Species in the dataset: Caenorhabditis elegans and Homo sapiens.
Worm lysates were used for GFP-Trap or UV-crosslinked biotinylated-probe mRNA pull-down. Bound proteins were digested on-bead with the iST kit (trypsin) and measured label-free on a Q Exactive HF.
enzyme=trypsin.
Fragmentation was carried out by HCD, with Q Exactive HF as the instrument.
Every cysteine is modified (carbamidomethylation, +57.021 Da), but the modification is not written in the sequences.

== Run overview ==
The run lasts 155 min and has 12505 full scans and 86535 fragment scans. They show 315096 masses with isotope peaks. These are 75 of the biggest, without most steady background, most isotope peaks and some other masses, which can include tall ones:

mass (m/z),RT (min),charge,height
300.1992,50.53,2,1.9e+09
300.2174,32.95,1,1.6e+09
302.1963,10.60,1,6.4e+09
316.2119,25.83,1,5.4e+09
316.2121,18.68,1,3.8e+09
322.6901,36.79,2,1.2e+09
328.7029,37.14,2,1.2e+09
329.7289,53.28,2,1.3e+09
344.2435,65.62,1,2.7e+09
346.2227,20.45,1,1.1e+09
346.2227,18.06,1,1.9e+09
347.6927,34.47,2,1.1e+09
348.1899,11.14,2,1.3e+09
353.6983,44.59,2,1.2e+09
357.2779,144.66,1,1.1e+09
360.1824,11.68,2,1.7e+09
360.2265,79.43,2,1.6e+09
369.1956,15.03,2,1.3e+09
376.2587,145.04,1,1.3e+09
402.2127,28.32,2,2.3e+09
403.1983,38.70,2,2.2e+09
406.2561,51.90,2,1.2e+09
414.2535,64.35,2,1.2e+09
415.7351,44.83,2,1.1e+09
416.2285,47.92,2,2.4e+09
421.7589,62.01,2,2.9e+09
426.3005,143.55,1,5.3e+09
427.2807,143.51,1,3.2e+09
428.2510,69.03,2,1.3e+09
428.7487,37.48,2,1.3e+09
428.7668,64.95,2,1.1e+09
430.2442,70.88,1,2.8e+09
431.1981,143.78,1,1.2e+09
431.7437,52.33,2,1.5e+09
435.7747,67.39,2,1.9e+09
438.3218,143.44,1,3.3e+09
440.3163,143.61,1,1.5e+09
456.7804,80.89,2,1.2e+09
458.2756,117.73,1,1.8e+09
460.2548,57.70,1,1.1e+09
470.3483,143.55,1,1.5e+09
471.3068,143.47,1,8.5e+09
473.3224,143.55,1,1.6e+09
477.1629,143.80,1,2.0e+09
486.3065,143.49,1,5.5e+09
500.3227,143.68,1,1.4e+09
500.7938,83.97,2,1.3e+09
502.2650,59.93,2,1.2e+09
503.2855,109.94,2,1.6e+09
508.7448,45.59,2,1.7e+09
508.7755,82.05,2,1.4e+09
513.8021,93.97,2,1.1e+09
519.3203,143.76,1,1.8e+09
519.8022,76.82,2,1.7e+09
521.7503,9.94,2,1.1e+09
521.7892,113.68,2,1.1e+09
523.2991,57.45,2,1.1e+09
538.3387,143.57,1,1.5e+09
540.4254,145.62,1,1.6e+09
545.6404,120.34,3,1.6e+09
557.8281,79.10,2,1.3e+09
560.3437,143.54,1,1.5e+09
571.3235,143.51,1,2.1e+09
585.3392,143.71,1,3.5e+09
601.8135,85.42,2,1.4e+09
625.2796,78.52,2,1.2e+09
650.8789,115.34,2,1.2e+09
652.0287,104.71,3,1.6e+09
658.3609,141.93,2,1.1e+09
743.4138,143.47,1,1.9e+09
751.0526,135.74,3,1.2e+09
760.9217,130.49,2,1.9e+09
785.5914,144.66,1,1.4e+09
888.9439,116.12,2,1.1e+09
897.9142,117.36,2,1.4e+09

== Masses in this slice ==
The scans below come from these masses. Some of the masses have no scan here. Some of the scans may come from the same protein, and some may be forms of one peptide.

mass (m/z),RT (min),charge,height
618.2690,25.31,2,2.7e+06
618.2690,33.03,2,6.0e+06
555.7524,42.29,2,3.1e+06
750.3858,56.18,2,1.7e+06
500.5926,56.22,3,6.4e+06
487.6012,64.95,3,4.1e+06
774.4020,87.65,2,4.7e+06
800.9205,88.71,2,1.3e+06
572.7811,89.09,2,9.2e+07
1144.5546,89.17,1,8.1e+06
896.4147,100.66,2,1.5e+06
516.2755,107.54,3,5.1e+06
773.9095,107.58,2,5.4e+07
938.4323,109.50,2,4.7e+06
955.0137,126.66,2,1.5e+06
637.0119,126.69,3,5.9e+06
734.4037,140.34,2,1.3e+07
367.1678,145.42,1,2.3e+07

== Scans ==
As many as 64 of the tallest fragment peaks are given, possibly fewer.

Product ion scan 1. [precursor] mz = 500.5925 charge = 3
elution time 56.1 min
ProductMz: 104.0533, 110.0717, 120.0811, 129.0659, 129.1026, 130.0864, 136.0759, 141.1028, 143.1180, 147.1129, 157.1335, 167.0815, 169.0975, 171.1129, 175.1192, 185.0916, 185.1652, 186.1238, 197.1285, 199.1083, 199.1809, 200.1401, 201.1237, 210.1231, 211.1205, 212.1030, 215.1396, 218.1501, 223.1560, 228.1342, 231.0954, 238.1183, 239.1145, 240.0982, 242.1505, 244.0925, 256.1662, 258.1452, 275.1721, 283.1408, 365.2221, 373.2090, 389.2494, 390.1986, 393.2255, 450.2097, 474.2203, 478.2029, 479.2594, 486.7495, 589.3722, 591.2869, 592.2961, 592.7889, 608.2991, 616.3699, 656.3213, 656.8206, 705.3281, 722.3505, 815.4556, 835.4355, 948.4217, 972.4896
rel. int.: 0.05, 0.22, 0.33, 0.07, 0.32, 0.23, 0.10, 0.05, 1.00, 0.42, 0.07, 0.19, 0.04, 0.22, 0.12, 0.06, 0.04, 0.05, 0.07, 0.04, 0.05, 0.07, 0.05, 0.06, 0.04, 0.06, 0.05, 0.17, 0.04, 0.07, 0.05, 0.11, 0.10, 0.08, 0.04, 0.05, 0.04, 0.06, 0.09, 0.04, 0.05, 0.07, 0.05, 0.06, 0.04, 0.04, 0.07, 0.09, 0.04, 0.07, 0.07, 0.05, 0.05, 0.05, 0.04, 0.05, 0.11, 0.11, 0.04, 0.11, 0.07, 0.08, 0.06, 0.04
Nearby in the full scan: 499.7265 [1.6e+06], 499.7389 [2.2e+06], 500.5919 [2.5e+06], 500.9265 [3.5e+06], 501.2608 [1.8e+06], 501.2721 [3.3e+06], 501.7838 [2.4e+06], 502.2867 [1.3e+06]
Fragment assignments:
* 147.1129 = y1 +K
* 218.1501 = y2 +A
* 365.2221 = y3 +F
* 479.2594 = y4 +N
* 608.2991 = y5 +E
* 722.3505 = y6 +N
* 835.4355 = y7 +I
* 972.4896 = y8 +H
* 486.7495 = y8^2
* 171.1129 = b2 +GL
* 129.1026 = y1-H2O
* 130.0864 = y1-NH3
* 200.1401 = y2-H2O
* 201.1237 = y2-NH3
* 591.2869 = y5-NH3
* 705.3281 = y6-NH3
* 592.2961 = y10-H2O^2
* 592.7889 = y10-NH3^2
* 656.3213 = y11-H2O^2
* 656.8206 = y11-NH3^2
* 143.1180 = a2
* 211.1205 = TH-CO internal
* 228.1342 = IN internal
* 239.1145 = TH internal
* 242.1505 = LQ internal
* 244.0925 = NE internal
* 110.0717 = immonium H
* 120.0811 = immonium F
Shortlist:
* GLQQTHINENFAK [99%]
Source protein: Uncharacterized protein T27F2.1 (T27F2.1, Q22836)

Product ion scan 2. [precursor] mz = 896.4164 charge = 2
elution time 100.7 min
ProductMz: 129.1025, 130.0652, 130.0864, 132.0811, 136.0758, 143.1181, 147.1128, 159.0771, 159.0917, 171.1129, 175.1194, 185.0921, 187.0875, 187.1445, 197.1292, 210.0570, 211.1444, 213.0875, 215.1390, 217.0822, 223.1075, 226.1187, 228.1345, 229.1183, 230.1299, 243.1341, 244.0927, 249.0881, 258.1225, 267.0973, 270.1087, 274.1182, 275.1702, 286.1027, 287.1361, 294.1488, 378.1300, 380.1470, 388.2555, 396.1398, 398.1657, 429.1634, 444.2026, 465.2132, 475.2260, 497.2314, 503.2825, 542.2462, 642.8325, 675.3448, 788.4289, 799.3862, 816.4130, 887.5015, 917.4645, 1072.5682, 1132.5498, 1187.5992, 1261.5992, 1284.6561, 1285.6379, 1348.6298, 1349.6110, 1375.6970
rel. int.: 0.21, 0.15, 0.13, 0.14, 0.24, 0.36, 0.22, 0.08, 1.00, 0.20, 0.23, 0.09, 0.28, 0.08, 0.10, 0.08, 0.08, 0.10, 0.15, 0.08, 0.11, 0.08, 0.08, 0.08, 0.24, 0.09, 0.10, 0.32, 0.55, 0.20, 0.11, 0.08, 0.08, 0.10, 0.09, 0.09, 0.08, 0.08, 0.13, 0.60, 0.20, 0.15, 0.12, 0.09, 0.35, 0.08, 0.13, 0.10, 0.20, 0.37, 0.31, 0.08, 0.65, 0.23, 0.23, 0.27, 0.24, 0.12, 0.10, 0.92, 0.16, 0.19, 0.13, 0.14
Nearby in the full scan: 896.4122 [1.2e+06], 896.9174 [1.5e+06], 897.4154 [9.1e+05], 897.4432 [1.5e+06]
Fragment assignments:
* 147.1128 = y1 +K
* 275.1702 = y2 +Q
* 388.2555 = y3 +L
* 503.2825 = y4 +D
* 816.4130 = y7 +PSE
* 917.4645 = y8 +T
* 1132.5498 = y10 +SQ
* 1261.5992 = y11 +E
* 1348.6298 = y12 +S
* 258.1225 = b2 +AW
* 444.2026 = b3 +W
* 129.1025 = y1-H2O
* 130.0864 = y1-NH3
* 799.3862 = y7-NH3
* 230.1299 = a2
* 429.1634 = PSED internal
* 542.2462 = PSEDL internal
* 159.0917 = immonium W
Shortlist:
* AWWSESQTPSEDLQK [99%]
Source protein: VWFA domain-containing protein (kola-4, Q9XUT9)

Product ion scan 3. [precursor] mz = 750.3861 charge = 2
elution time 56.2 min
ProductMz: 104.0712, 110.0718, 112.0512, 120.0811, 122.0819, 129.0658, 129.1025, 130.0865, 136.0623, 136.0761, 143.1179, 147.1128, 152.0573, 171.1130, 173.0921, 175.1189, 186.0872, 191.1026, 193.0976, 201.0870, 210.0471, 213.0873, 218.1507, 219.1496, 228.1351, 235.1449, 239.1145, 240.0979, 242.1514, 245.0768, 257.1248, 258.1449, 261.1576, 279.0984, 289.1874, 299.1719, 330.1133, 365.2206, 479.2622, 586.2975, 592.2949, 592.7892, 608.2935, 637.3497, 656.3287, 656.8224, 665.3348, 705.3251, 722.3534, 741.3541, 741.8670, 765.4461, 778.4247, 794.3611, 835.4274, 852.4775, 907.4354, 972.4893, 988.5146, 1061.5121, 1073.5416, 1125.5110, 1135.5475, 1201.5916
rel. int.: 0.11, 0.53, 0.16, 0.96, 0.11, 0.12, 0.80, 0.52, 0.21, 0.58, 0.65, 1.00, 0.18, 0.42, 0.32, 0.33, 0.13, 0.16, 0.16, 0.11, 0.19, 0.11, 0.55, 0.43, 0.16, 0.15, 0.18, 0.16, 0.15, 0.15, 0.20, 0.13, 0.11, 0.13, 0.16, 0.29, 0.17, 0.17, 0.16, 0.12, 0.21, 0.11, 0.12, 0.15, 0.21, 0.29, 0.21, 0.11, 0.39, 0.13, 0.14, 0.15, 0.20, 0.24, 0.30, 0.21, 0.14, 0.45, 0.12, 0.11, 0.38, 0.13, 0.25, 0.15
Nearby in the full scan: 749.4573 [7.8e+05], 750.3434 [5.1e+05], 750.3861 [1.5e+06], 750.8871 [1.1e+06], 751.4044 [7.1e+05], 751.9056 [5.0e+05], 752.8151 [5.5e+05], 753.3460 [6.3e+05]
Same neutral mass as scan 1, at another charge and at about the same time. The peaks in common include that scan's y1, y2, y3, y4, y5, y6, y7 and y8.
Fragment assignments:
* 147.1128 = y1 +K
* 218.1507 = y2 +A
* 365.2206 = y3 +F
* 479.2622 = y4 +N
* 608.2935 = y5 +E
* 722.3534 = y6 +N
* 835.4274 = y7 +I
* 972.4893 = y8 +H
* 1073.5416 = y9 +T
* 1201.5916 = y10 +Q
* 171.1130 = b2 +GL
* 299.1719 = b3 +Q
* 665.3348 = b6 +QTH
* 778.4247 = b7 +I
* 1135.5475 = b10 +NEN
* 129.1025 = y1-H2O
* 130.0865 = y1-NH3
* 705.3251 = y6-NH3
* 592.2949 = y10-H2O^2
* 592.7892 = y10-NH3^2
* 656.3287 = y11-H2O^2
* 656.8224 = y11-NH3^2
* 143.1179 = a2
* 741.8670 = parent-NH3^2
* 228.1351 = IN internal
* 239.1145 = TH internal
* 242.1514 = LQ internal
* 257.1248 = QQ internal
* 110.0718 = immonium H
* 120.0811 = immonium F
Shortlist:
* GLQQTHINENFAK [99%]
Source protein: Uncharacterized protein T27F2.1 (T27F2.1, Q22836)

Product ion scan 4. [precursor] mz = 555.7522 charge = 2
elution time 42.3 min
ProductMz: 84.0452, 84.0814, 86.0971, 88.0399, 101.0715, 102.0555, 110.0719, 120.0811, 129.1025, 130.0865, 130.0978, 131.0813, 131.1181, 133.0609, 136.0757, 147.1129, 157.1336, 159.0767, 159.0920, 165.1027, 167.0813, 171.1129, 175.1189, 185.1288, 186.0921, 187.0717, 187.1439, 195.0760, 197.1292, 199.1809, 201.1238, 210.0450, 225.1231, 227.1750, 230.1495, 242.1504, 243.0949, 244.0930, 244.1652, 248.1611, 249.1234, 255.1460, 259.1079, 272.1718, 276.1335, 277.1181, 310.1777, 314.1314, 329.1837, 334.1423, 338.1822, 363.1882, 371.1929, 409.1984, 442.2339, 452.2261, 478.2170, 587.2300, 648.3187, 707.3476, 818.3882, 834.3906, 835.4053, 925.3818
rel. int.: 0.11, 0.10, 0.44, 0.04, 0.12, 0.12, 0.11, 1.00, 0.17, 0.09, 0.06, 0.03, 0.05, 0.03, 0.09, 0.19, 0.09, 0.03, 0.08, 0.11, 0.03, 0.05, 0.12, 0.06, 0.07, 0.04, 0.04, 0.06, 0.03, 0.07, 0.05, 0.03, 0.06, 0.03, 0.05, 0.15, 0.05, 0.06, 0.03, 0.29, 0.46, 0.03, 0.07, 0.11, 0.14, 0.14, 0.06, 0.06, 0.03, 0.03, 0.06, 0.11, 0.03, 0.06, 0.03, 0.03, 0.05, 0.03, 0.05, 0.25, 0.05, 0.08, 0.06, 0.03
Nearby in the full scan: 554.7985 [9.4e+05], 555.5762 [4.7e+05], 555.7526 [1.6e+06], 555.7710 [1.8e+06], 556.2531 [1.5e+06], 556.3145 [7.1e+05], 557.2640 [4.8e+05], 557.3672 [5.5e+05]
Fragment assignments:
* 147.1129 = y1 +K
* 248.1611 = y2 +T
* 363.1882 = y3 +N[+0.9840]
* 478.2170 = y4 +D
* 648.3187 = y6 +GL
* 834.3906 = y8 +GE
* 277.1181 = b2 +FE
* 334.1423 = b3 +G
* 129.1025 = y1-H2O
* 130.0865 = y1-NH3
* 230.1495 = y2-H2O
* 259.1079 = b2-H2O
* 249.1234 = a2
* 159.0767 = EG-CO internal
* 171.1129 = GL internal
* 187.0717 = EG internal
* 244.0930 = GEG internal
* 84.0452 = immonium E-H2O
* 84.0814 = immonium K-NH3
* 86.0971 = immonium L/I
* 88.0399 = immonium D
* 102.0555 = immonium E
* 120.0811 = immonium F
Shortlist:
* FEGEGLDN[+0.9840]TK [99%]
Source protein: Fatty acid-binding protein homolog 2 (lbp-2, Q20224)

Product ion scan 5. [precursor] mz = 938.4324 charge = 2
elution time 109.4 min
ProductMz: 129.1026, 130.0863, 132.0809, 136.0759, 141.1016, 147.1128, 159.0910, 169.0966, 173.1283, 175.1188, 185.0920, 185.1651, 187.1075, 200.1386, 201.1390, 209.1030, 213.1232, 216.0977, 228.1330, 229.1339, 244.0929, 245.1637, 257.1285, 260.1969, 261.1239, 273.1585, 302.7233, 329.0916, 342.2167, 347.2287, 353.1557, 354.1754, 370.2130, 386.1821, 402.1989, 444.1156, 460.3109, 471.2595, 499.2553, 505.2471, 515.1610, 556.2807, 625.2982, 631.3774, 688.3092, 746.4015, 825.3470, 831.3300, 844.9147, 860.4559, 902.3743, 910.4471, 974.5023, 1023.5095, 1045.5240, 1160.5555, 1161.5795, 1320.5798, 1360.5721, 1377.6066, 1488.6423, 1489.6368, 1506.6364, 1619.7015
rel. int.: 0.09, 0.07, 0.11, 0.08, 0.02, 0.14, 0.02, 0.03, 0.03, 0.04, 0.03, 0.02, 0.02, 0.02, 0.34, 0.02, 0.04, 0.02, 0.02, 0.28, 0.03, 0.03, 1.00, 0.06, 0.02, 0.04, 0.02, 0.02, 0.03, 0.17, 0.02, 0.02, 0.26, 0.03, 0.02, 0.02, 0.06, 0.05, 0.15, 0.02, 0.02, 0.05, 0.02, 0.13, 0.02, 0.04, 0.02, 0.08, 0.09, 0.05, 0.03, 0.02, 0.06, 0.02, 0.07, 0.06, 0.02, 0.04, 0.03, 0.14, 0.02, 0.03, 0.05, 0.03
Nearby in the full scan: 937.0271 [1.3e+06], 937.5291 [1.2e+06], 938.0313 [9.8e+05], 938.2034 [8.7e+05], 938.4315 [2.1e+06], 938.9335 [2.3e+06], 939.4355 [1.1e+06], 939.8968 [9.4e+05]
Fragment assignments: no assignments
Shortlist: not identified

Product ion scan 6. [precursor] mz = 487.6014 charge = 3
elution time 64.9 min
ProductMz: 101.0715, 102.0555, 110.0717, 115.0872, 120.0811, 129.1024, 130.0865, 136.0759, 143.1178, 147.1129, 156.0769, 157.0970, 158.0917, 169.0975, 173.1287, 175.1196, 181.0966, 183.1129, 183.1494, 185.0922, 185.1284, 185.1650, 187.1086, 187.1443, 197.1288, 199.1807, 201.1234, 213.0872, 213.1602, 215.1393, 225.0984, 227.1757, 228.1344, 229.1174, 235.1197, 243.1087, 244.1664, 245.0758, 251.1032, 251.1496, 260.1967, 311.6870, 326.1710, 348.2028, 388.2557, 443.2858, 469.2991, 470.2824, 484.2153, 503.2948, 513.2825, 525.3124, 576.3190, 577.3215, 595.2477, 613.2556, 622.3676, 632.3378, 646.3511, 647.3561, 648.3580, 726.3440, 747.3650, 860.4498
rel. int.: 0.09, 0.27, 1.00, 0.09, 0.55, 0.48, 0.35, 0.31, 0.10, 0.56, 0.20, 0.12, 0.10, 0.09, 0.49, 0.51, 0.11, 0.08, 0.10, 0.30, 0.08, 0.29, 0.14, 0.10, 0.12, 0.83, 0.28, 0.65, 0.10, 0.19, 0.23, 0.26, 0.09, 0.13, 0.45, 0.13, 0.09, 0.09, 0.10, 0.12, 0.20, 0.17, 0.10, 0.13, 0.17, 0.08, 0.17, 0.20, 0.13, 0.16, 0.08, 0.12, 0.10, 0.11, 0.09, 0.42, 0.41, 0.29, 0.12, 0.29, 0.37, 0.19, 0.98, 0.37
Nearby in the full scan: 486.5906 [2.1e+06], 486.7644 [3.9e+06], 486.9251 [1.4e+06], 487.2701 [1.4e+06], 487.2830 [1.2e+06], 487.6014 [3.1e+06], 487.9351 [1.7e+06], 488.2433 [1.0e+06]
Fragment assignments:
* 147.1129 = y1 +K
* 388.2557 = y3 +LQ
* 525.3124 = y4 +H
* 622.3676 = y5 +P
* 311.6870 = y5^2
* 225.0984 = b2 +HS
* 484.2153 = b5 +STA
* 613.2556 = b6 +E
* 726.3440 = b7 +L
* 129.1024 = y1-H2O
* 130.0865 = y1-NH3
* 595.2477 = b6-H2O
* 348.2028 = LPH internal
* 101.0715 = immonium Q
* 102.0555 = immonium E
* 110.0717 = immonium H
Shortlist:
* HSSTAELLPHLQK [98%]
Source protein: KNL (Kinetochore null) Binding Protein (kbp-1, Q95QB8)

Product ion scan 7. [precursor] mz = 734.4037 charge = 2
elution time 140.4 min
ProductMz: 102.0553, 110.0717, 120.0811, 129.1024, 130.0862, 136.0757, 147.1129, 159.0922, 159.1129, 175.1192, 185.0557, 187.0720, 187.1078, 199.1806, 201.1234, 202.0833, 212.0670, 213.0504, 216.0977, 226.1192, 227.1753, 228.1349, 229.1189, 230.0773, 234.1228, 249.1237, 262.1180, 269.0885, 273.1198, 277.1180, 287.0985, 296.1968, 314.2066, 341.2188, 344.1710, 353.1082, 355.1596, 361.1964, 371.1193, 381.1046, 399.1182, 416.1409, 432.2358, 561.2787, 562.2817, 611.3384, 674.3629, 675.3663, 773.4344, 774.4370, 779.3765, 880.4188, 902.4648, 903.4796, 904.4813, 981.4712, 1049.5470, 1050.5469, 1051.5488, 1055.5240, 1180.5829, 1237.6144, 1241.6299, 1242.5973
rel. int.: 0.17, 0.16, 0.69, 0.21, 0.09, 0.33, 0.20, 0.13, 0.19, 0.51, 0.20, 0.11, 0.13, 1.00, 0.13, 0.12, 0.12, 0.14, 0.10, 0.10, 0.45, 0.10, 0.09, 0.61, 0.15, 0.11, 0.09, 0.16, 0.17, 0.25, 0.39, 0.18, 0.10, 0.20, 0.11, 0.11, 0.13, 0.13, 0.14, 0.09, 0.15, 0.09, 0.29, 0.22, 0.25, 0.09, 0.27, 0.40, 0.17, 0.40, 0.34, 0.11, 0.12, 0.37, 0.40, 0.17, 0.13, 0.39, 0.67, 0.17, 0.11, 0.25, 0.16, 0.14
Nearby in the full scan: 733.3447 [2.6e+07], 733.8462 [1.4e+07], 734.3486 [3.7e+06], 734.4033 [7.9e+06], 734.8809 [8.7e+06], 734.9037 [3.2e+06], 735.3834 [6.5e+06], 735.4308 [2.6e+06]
Fragment assignments:
* 147.1129 = y1 +K
* 611.3384 = y5
* 1055.5240 = y9
* 1241.6299 = y11 +SV
* 227.1753 = b2 +LL
* 314.2066 = b3 +S
* 129.1024 = y1-H2O
* 130.0862 = y1-NH3
* 296.1968 = b3-H2O
* 199.1806 = a2
* 136.0757 = immonium Y
Shortlist:
* LLSVTDDITSLYK [75%]
Source protein: VWFA domain-containing protein (kola-4, Q9XUT9), if the peptide is right

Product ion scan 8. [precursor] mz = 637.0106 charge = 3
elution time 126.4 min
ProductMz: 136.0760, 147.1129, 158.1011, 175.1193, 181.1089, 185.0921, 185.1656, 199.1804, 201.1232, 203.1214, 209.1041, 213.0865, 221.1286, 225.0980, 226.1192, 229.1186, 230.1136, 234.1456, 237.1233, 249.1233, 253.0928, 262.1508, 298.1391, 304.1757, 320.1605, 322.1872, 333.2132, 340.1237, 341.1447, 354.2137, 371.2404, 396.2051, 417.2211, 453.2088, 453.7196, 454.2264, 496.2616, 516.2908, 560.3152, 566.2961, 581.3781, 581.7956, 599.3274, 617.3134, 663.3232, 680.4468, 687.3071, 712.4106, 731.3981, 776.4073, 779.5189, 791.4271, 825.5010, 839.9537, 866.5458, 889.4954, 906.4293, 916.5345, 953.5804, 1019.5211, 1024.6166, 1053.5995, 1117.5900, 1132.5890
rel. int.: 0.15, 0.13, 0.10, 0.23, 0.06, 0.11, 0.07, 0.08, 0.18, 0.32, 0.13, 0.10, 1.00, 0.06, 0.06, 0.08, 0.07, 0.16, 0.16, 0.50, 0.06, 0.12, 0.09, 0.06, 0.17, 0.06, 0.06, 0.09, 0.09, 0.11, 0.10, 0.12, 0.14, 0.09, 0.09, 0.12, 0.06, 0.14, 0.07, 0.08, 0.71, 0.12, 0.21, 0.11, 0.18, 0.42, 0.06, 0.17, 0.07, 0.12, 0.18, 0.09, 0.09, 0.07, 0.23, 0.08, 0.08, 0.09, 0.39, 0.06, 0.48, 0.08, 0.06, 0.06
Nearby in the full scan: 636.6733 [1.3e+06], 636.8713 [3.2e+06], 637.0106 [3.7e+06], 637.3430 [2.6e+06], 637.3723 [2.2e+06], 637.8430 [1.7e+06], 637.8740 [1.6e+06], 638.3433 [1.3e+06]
Fragment assignments:
* 175.1193 = y1 +R
* 417.2211 = y3 +NQ
* 516.2908 = y4 +V
* 663.3232 = y5 +M[+15.9949]
* 776.4073 = y6 +I
* 889.4954 = y7 +L
* 1117.5900 = y9 +DI
* 213.0865 = b2 +DP
* 341.1447 = b3 +Q
* 454.2264 = b4 +L
* 396.2051 = b7^2 +ISH
* 906.4293 = b8 +D
* 453.7196 = b8^2
* 1019.5211 = b9 +I
* 1132.5890 = b10 +L
* 599.3274 = y5-CH4SO
* 712.4106 = y6-CH4SO
* 1053.5995 = y9-CH4SO
* 839.9537 = y14-NH3^2
* 185.0921 = a2
Shortlist:
* DPQLISHDILIM[+15.9949]VNQR isolated at M+1 [99%]
Source protein: VWFA domain-containing protein (kola-4, Q9XUT9)

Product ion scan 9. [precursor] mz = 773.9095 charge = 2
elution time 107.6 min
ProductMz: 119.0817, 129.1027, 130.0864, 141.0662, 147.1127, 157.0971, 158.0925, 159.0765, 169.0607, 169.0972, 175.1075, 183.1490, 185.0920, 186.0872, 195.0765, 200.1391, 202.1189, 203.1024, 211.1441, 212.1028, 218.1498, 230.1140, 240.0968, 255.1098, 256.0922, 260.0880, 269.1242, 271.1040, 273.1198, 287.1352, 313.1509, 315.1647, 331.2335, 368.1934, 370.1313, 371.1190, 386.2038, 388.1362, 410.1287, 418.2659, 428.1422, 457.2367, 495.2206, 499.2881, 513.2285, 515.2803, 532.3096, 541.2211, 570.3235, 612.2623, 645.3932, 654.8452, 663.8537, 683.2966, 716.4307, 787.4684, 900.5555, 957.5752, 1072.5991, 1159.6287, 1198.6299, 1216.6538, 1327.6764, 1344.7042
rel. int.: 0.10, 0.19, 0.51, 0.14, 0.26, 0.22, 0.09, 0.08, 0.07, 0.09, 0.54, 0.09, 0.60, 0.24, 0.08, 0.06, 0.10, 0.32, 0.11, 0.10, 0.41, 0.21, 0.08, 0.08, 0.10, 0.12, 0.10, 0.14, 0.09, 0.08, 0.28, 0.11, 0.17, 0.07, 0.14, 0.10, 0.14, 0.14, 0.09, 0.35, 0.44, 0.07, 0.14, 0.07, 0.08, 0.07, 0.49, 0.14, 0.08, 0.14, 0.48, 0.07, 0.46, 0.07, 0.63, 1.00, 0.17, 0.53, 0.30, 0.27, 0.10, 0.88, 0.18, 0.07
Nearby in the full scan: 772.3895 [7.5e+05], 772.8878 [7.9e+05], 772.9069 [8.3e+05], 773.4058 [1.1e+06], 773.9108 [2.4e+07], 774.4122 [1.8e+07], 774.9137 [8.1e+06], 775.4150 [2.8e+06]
Fragment assignments:
* 147.1127 = y1 +K
* 218.1498 = y2 +A
* 331.2335 = y3 +L
* 418.2659 = y4 +S
* 532.3096 = y5 +N
* 645.3932 = y6 +L
* 716.4307 = y7 +A
* 787.4684 = y8 +A
* 900.5555 = y9 +L
* 957.5752 = y10 +G
* 1072.5991 = y11 +D
* 1159.6287 = y12 +S
* 1216.6538 = y13 +G
* 1344.7042 = y14 +Q
* 203.1024 = b2 +TT
* 129.1027 = y1-H2O
* 130.0864 = y1-NH3
* 200.1391 = y2-H2O
* 515.2803 = y5-NH3
* 1327.6764 = y14-NH3
* 663.8537 = y14-H2O^2
* 185.0920 = b2-H2O
* 313.1509 = b3-H2O
* 175.1075 = a2
* 158.0925 = QG-CO internal
* 186.0872 = QG internal
* 202.1189 = TQ-CO internal
* 212.1028 = TQ-H2O internal
* 230.1140 = TQ internal
* 255.1098 = QGS-H2O internal
* 260.0880 = GSD internal
* 269.1242 = TQG-H2O internal
* 273.1198 = QGS internal
* 287.1352 = TQG internal
* 315.1647 = LNS internal
* 386.2038 = ALNS internal
Shortlist:
* TTQGSDGLAALNSLAK [99%]
Source protein: VWFA domain-containing protein (kola-4, Q9XUT9)

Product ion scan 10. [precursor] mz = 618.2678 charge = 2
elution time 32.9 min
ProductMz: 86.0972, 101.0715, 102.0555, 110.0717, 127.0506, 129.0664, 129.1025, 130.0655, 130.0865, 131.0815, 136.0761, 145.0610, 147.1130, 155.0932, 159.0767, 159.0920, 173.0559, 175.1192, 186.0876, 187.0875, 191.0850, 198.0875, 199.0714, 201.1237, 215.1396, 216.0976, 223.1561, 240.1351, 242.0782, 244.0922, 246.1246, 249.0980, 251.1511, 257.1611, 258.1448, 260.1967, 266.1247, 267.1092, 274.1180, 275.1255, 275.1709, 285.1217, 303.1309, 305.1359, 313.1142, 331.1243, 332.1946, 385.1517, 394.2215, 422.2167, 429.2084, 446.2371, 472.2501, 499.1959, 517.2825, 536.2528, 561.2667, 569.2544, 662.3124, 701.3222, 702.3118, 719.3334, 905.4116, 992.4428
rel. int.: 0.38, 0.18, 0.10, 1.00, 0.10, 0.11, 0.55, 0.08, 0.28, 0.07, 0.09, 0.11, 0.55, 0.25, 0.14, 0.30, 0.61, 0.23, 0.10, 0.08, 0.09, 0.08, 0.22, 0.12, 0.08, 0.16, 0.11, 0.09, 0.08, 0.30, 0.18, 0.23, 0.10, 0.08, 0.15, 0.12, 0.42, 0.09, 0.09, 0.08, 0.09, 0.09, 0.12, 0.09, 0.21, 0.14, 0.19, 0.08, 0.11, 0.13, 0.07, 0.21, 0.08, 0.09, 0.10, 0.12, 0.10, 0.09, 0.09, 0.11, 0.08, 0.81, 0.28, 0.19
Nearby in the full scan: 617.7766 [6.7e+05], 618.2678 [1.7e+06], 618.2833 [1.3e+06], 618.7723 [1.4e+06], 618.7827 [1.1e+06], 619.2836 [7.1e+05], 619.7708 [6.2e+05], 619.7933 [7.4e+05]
Fragment assignments:
* 147.1130 = y1 +K
* 275.1709 = y2 +Q
* 332.1946 = y3 +G
* 446.2371 = y4 +N
* 561.2667 = y5 +D
* 662.3124 = y6 +T
* 719.3334 = y7 +G
* 905.4116 = y8 +W
* 992.4428 = y9 +S
* 173.0559 = b2 +N[+0.9840]G
* 244.0922 = b3 +A
* 331.1243 = b4 +S
* 129.1025 = y1-H2O
* 130.0865 = y1-NH3
* 257.1611 = y2-H2O
* 258.1448 = y2-NH3
* 429.2084 = y4-NH3
* 701.3222 = y7-H2O
* 702.3118 = y7-NH3
* 313.1142 = b4-H2O
* 499.1959 = b5-H2O
* 145.0610 = a2
* 216.0976 = a3
* 303.1309 = a4
* 129.0664 = GA internal
* 131.0815 = AS-CO internal
* 159.0767 = AS internal
* 186.0876 = GQ internal
* 246.1246 = SW-CO internal
* 274.1180 = SW internal
* 101.0715 = immonium Q
* 159.0920 = immonium W
Shortlist:
* N[+0.9840]GASWGTDNGQK [99%]
Source protein: VWFA domain-containing protein (kola-4, Q9XUT9)

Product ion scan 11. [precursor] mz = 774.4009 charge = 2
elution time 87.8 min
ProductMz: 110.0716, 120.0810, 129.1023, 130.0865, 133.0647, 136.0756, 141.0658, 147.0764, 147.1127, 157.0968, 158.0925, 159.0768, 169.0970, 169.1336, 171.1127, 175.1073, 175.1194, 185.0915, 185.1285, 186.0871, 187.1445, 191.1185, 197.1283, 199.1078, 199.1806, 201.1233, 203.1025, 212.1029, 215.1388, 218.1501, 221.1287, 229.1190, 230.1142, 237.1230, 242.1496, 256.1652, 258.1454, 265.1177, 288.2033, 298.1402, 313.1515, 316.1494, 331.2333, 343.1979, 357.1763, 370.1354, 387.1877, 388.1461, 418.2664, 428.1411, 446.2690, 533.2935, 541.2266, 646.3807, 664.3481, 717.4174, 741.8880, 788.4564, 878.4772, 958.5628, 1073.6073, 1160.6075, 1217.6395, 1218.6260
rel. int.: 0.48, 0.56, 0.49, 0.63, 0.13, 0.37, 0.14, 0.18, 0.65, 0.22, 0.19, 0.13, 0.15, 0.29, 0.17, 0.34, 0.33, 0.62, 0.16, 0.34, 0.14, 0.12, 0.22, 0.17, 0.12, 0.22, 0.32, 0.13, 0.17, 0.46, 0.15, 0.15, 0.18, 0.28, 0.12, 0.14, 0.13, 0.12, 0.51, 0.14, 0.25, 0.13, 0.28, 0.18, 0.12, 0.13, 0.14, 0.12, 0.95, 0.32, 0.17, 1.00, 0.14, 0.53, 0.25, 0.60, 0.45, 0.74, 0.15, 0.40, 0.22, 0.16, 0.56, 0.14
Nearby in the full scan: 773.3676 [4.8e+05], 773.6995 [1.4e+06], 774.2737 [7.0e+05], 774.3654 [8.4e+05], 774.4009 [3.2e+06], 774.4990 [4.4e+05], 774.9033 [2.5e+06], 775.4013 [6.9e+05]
Relative to scan 9, the neutral mass is about 0.98 Da heavier. Recurring here: scan 9's b2, y1, y2, y3 and y4. Shifted by that mass: scan 9's y5 to 533.2935, y6 to 646.3807, y7 to 717.4174, y8 to 788.4564, y10 to 958.5628.
Fragment assignments:
* 147.1127 = y1 +K
* 218.1501 = y2 +A
* 331.2333 = y3 +L
* 418.2664 = y4 +S
* 533.2935 = y5 +N[+0.9840]
* 646.3807 = y6 +L
* 717.4174 = y7 +A
* 788.4564 = y8 +A
* 958.5628 = y10 +GL
* 1160.6075 = y12 +SD
* 1217.6395 = y13 +G
* 203.1025 = b2 +TT
* 129.1023 = y1-H2O
* 130.0865 = y1-NH3
* 201.1233 = y2-NH3
* 664.3481 = y14-H2O^2
* 185.0915 = b2-H2O
* 313.1515 = b3-H2O
* 175.1073 = a2
* 158.0925 = QG-CO internal
* 171.1127 = GL internal
* 185.1285 = LA internal
* 186.0871 = QG internal
* 212.1029 = TQ-H2O internal
* 229.1190 = LN[+0.9840] internal
* 230.1142 = TQ internal
* 242.1496 = GLA internal
* 256.1652 = LAA internal
* 298.1402 = LN[+0.9840]S-H2O internal
* 316.1494 = LN[+0.9840]S internal
* 357.1763 = DGLA internal
* 387.1877 = ALN[+0.9840]S internal
* 388.1461 = QGSD internal
Shortlist:
* TTQGSDGLAALN[+0.9840]SLAK [99%]
Source protein: VWFA domain-containing protein (kola-4, Q9XUT9)

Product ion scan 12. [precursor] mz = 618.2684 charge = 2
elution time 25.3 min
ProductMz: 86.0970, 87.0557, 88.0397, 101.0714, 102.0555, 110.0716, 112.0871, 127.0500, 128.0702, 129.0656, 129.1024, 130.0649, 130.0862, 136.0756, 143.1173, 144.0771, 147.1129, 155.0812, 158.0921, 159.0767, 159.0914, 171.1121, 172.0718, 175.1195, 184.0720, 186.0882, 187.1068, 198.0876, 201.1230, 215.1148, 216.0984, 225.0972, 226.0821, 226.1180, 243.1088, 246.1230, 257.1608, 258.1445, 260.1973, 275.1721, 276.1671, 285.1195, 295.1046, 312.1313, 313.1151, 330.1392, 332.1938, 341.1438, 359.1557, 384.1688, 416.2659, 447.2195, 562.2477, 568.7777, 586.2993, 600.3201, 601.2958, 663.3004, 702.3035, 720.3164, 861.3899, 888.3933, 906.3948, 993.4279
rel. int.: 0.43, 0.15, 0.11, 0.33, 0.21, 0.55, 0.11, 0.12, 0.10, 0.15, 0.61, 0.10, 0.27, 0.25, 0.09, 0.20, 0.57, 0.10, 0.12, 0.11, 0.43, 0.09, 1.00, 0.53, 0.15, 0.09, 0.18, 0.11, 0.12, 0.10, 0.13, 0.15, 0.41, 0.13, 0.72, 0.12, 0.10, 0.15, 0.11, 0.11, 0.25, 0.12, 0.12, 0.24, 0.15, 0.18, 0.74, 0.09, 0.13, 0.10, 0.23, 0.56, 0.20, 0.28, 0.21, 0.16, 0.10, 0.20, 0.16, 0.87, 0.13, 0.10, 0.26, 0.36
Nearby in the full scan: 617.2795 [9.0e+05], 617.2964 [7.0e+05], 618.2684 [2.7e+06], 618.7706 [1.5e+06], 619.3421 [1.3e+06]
Same precursor as scan 10, but 8 min earlier. A modification may sit on another residue here, which would move the fragments between the two sites. Shared peaks include scan 10's y1, y2 and y3.
Fragment assignments:
* 147.1129 = y1 +K
* 275.1721 = y2 +Q
* 332.1938 = y3 +G
* 447.2195 = y4 +N[+0.9840]
* 562.2477 = y5 +D
* 663.3004 = y6 +T
* 720.3164 = y7 +G
* 906.3948 = y8 +W
* 993.4279 = y9 +S
* 172.0718 = b2 +NG
* 243.1088 = b3 +A
* 330.1392 = b4 +S
* 129.1024 = y1-H2O
* 130.0862 = y1-NH3
* 257.1608 = y2-H2O
* 258.1445 = y2-NH3
* 702.3035 = y7-H2O
* 888.3933 = y8-H2O
* 225.0972 = b3-H2O
* 226.0821 = b3-NH3
* 312.1313 = b4-H2O
* 313.1151 = b4-NH3
* 87.0557 = a1
* 144.0771 = a2
* 215.1148 = a3
* 129.0656 = GA internal
* 158.0921 = GQ-CO internal
* 159.0767 = AS internal
* 186.0882 = GQ internal
* 198.0876 = GAS-H2O internal
* 216.0984 = GAS internal
* 88.0397 = immonium D
* 101.0714 = immonium Q
* 159.0914 = immonium W
Shortlist:
* NGASWGTDN[+0.9840]GQK [99%]
Source protein: VWFA domain-containing protein (kola-4, Q9XUT9)

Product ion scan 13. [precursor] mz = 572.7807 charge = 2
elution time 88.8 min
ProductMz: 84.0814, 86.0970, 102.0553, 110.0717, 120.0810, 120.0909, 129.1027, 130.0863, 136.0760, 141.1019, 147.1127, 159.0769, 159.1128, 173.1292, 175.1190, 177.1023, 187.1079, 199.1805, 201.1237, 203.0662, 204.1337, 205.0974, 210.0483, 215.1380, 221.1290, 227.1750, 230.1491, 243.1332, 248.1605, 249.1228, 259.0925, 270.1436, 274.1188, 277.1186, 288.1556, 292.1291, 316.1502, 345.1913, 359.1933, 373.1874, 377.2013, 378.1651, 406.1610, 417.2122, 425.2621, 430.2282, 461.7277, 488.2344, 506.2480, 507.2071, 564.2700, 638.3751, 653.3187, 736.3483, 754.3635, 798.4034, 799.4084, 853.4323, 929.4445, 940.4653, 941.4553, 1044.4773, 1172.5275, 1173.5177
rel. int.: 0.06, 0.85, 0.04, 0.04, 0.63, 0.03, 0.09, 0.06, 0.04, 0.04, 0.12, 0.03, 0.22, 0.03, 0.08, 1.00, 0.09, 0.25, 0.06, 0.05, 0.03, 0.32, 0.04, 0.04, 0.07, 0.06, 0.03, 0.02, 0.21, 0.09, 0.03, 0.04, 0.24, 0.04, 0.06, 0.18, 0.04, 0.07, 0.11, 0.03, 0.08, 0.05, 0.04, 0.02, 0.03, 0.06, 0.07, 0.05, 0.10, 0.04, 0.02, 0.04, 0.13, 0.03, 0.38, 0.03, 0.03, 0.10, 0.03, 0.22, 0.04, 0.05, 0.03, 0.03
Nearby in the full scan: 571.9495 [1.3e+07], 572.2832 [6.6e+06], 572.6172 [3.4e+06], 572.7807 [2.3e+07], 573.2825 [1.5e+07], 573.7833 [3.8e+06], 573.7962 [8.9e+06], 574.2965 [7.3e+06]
Fragment assignments:
* 147.1127 = y1 +K
* 248.1605 = y2 +T
* 377.2013 = y3 +E
* 506.2480 = y4 +E
* 653.3187 = y5 +F
* 754.3635 = y6 +T
* 853.4323 = y7 +V
* 940.4653 = y8 +S
* 205.0974 = b2 +GF
* 292.1291 = b3 +S
* 129.1027 = y1-H2O
* 130.0863 = y1-NH3
* 230.1491 = y2-H2O
* 359.1933 = y3-H2O
* 488.2344 = y4-H2O
* 736.3483 = y6-H2O
* 461.7277 = y8-H2O^2
* 274.1188 = b3-H2O
* 373.1874 = b4-H2O
* 177.1023 = a2
* 564.2700 = parent-NH3^2
* 159.1128 = SV-CO internal
* 173.1292 = VT-CO internal
* 187.1079 = SV internal
* 201.1237 = VT internal
* 221.1290 = TF-CO internal
* 249.1228 = TF internal
* 259.0925 = EE internal
* 270.1436 = SVT-H2O internal
* 277.1186 = FE internal
* 288.1556 = SVT internal
* 378.1651 = TFE internal
* 406.1610 = FEE internal
* 507.2071 = TFEE internal
* 84.0814 = immonium K-NH3
* 102.0553 = immonium E
* 120.0810 = immonium F
Shortlist:
* GFSVTFEETK [99%]
Source protein: VWFA domain-containing protein (kola-4, Q9XUT9)

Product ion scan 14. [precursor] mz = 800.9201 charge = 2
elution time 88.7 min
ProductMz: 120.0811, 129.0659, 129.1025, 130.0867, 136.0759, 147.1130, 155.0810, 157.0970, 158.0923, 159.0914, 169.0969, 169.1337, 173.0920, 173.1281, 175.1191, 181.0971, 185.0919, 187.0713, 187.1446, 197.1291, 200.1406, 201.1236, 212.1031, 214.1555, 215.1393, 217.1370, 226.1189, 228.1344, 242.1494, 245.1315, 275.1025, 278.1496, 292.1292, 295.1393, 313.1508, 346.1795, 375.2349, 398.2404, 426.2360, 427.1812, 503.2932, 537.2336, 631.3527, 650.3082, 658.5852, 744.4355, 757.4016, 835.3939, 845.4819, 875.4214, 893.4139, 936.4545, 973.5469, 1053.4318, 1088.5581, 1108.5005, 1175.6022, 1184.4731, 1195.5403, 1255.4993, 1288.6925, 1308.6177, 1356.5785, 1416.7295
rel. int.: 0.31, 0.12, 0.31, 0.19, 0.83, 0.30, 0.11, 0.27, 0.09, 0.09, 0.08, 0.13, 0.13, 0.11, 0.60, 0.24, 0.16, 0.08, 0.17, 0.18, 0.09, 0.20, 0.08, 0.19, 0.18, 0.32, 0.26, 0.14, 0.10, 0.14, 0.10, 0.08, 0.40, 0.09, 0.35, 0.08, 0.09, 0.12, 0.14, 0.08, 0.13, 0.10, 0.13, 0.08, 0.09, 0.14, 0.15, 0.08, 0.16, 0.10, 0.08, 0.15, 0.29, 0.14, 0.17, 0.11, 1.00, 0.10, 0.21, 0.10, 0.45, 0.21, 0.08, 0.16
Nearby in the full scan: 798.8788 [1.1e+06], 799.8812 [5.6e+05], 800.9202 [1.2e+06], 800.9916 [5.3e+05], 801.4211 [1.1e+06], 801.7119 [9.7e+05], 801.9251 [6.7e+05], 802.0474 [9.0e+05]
Fragment assignments:
* 175.1191 = y1 +R
* 375.2349 = y3 +SL
* 503.2932 = y4 +Q
* 631.3527 = y5 +Q
* 744.4355 = y6 +L
* 845.4819 = y7 +T
* 973.5469 = y8 +Q
* 1175.6022 = y10 +SD
* 1288.6925 = y11 +I
* 757.4016 = y13^2 +PQ
* 185.0919 = b2 +SP
* 313.1508 = b3 +Q
* 426.2360 = b4 +I
* 158.0923 = y1-NH3
* 295.1393 = b3-H2O
* 157.0970 = a2
* 398.2404 = a4
Shortlist:
* SPQISDQTLQQSLR [99%]
Source protein: Trafficking protein particle complex subunit 11 domain-containing protein (trpp-11, A0A131MD37)

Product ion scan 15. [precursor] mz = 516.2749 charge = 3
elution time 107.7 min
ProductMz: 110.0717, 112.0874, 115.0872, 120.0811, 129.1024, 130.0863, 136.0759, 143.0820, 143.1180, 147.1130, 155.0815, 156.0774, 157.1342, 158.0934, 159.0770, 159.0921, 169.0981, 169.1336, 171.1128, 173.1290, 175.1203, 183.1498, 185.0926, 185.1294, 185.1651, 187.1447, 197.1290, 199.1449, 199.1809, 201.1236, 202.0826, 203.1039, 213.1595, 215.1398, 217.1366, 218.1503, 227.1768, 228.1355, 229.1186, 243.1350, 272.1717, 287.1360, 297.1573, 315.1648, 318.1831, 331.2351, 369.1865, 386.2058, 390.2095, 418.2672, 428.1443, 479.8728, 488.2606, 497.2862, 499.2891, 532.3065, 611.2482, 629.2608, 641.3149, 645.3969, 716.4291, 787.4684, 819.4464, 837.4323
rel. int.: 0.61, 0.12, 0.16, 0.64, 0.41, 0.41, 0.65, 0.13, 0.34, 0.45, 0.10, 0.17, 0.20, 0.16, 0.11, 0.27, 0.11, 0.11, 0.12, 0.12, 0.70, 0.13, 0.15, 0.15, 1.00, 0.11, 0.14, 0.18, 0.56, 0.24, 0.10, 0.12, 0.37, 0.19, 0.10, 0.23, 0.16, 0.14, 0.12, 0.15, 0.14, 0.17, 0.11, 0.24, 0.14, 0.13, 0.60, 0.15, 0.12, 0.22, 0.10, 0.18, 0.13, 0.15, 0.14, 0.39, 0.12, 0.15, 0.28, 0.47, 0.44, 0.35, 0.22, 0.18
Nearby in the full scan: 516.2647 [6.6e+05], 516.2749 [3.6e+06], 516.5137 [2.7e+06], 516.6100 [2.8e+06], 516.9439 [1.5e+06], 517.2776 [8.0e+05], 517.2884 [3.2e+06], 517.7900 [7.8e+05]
Same neutral mass as scan 9, at another charge and at about the same time. Recurring here: that scan's y1, y2, y3, y4, y5, y6, y7 and y8.
Fragment assignments:
* 147.1130 = y1 +K
* 218.1503 = y2 +A
* 331.2351 = y3 +L
* 418.2672 = y4 +S
* 532.3065 = y5 +N
* 645.3969 = y6 +L
* 716.4291 = y7 +A
* 787.4684 = y8 +A
* 203.1039 = b2 +TT
* 129.1024 = y1-H2O
* 130.0863 = y1-NH3
* 201.1236 = y2-NH3
* 185.0926 = b2-H2O
* 629.2608 = b7-H2O
* 287.1360 = TQG internal
* 297.1573 = LNS-H2O internal
* 315.1648 = LNS internal
* 386.2058 = ALNS internal
Shortlist:
* TTQGSDGLAALNSLAK [99%]
Source protein: VWFA domain-containing protein (kola-4, Q9XUT9)

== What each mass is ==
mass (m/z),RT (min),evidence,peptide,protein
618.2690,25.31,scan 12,NGASWGTDN[+0.9840]GQK,kola-4
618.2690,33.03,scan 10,N[+0.9840]GASWGTDNGQK,kola-4
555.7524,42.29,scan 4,FEGEGLDN[+0.9840]TK,lbp-2
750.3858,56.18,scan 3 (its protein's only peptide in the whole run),GLQQTHINENFAK,T27F2.1 (rests on one peptide)
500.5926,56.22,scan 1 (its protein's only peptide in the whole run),GLQQTHINENFAK,T27F2.1 (rests on one peptide)
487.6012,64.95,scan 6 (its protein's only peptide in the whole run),HSSTAELLPHLQK,kbp-1 (rests on one peptide)
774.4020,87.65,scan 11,TTQGSDGLAALN[+0.9840]SLAK,kola-4
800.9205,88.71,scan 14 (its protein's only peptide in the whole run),SPQISDQTLQQSLR,trpp-11 (rests on one peptide)
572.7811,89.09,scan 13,GFSVTFEETK,kola-4
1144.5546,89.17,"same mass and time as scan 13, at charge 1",GFSVTFEETK,kola-4
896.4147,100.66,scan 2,AWWSESQTPSEDLQK,kola-4
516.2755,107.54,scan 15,TTQGSDGLAALNSLAK,kola-4
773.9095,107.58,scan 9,TTQGSDGLAALNSLAK,kola-4
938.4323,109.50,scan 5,unknown,-
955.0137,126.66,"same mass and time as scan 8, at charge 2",DPQLISHDILIM[+15.9949]VNQR isolated at M+1,kola-4
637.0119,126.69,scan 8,DPQLISHDILIM[+15.9949]VNQR isolated at M+1,kola-4
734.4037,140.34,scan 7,LLSVTDDITSLYK (uncertain),"kola-4, if the peptide is right"
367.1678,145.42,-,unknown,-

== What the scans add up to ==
- Scans 2, 8, 9, 10, 11, 12, 13 and 15: 5 peptides of VWFA domain-containing protein (kola-4, Q9XUT9). These scans cover residues 174-205, 304-318, 402-413 and 493-502 of its 507 residues. Scan 7 may belong here too.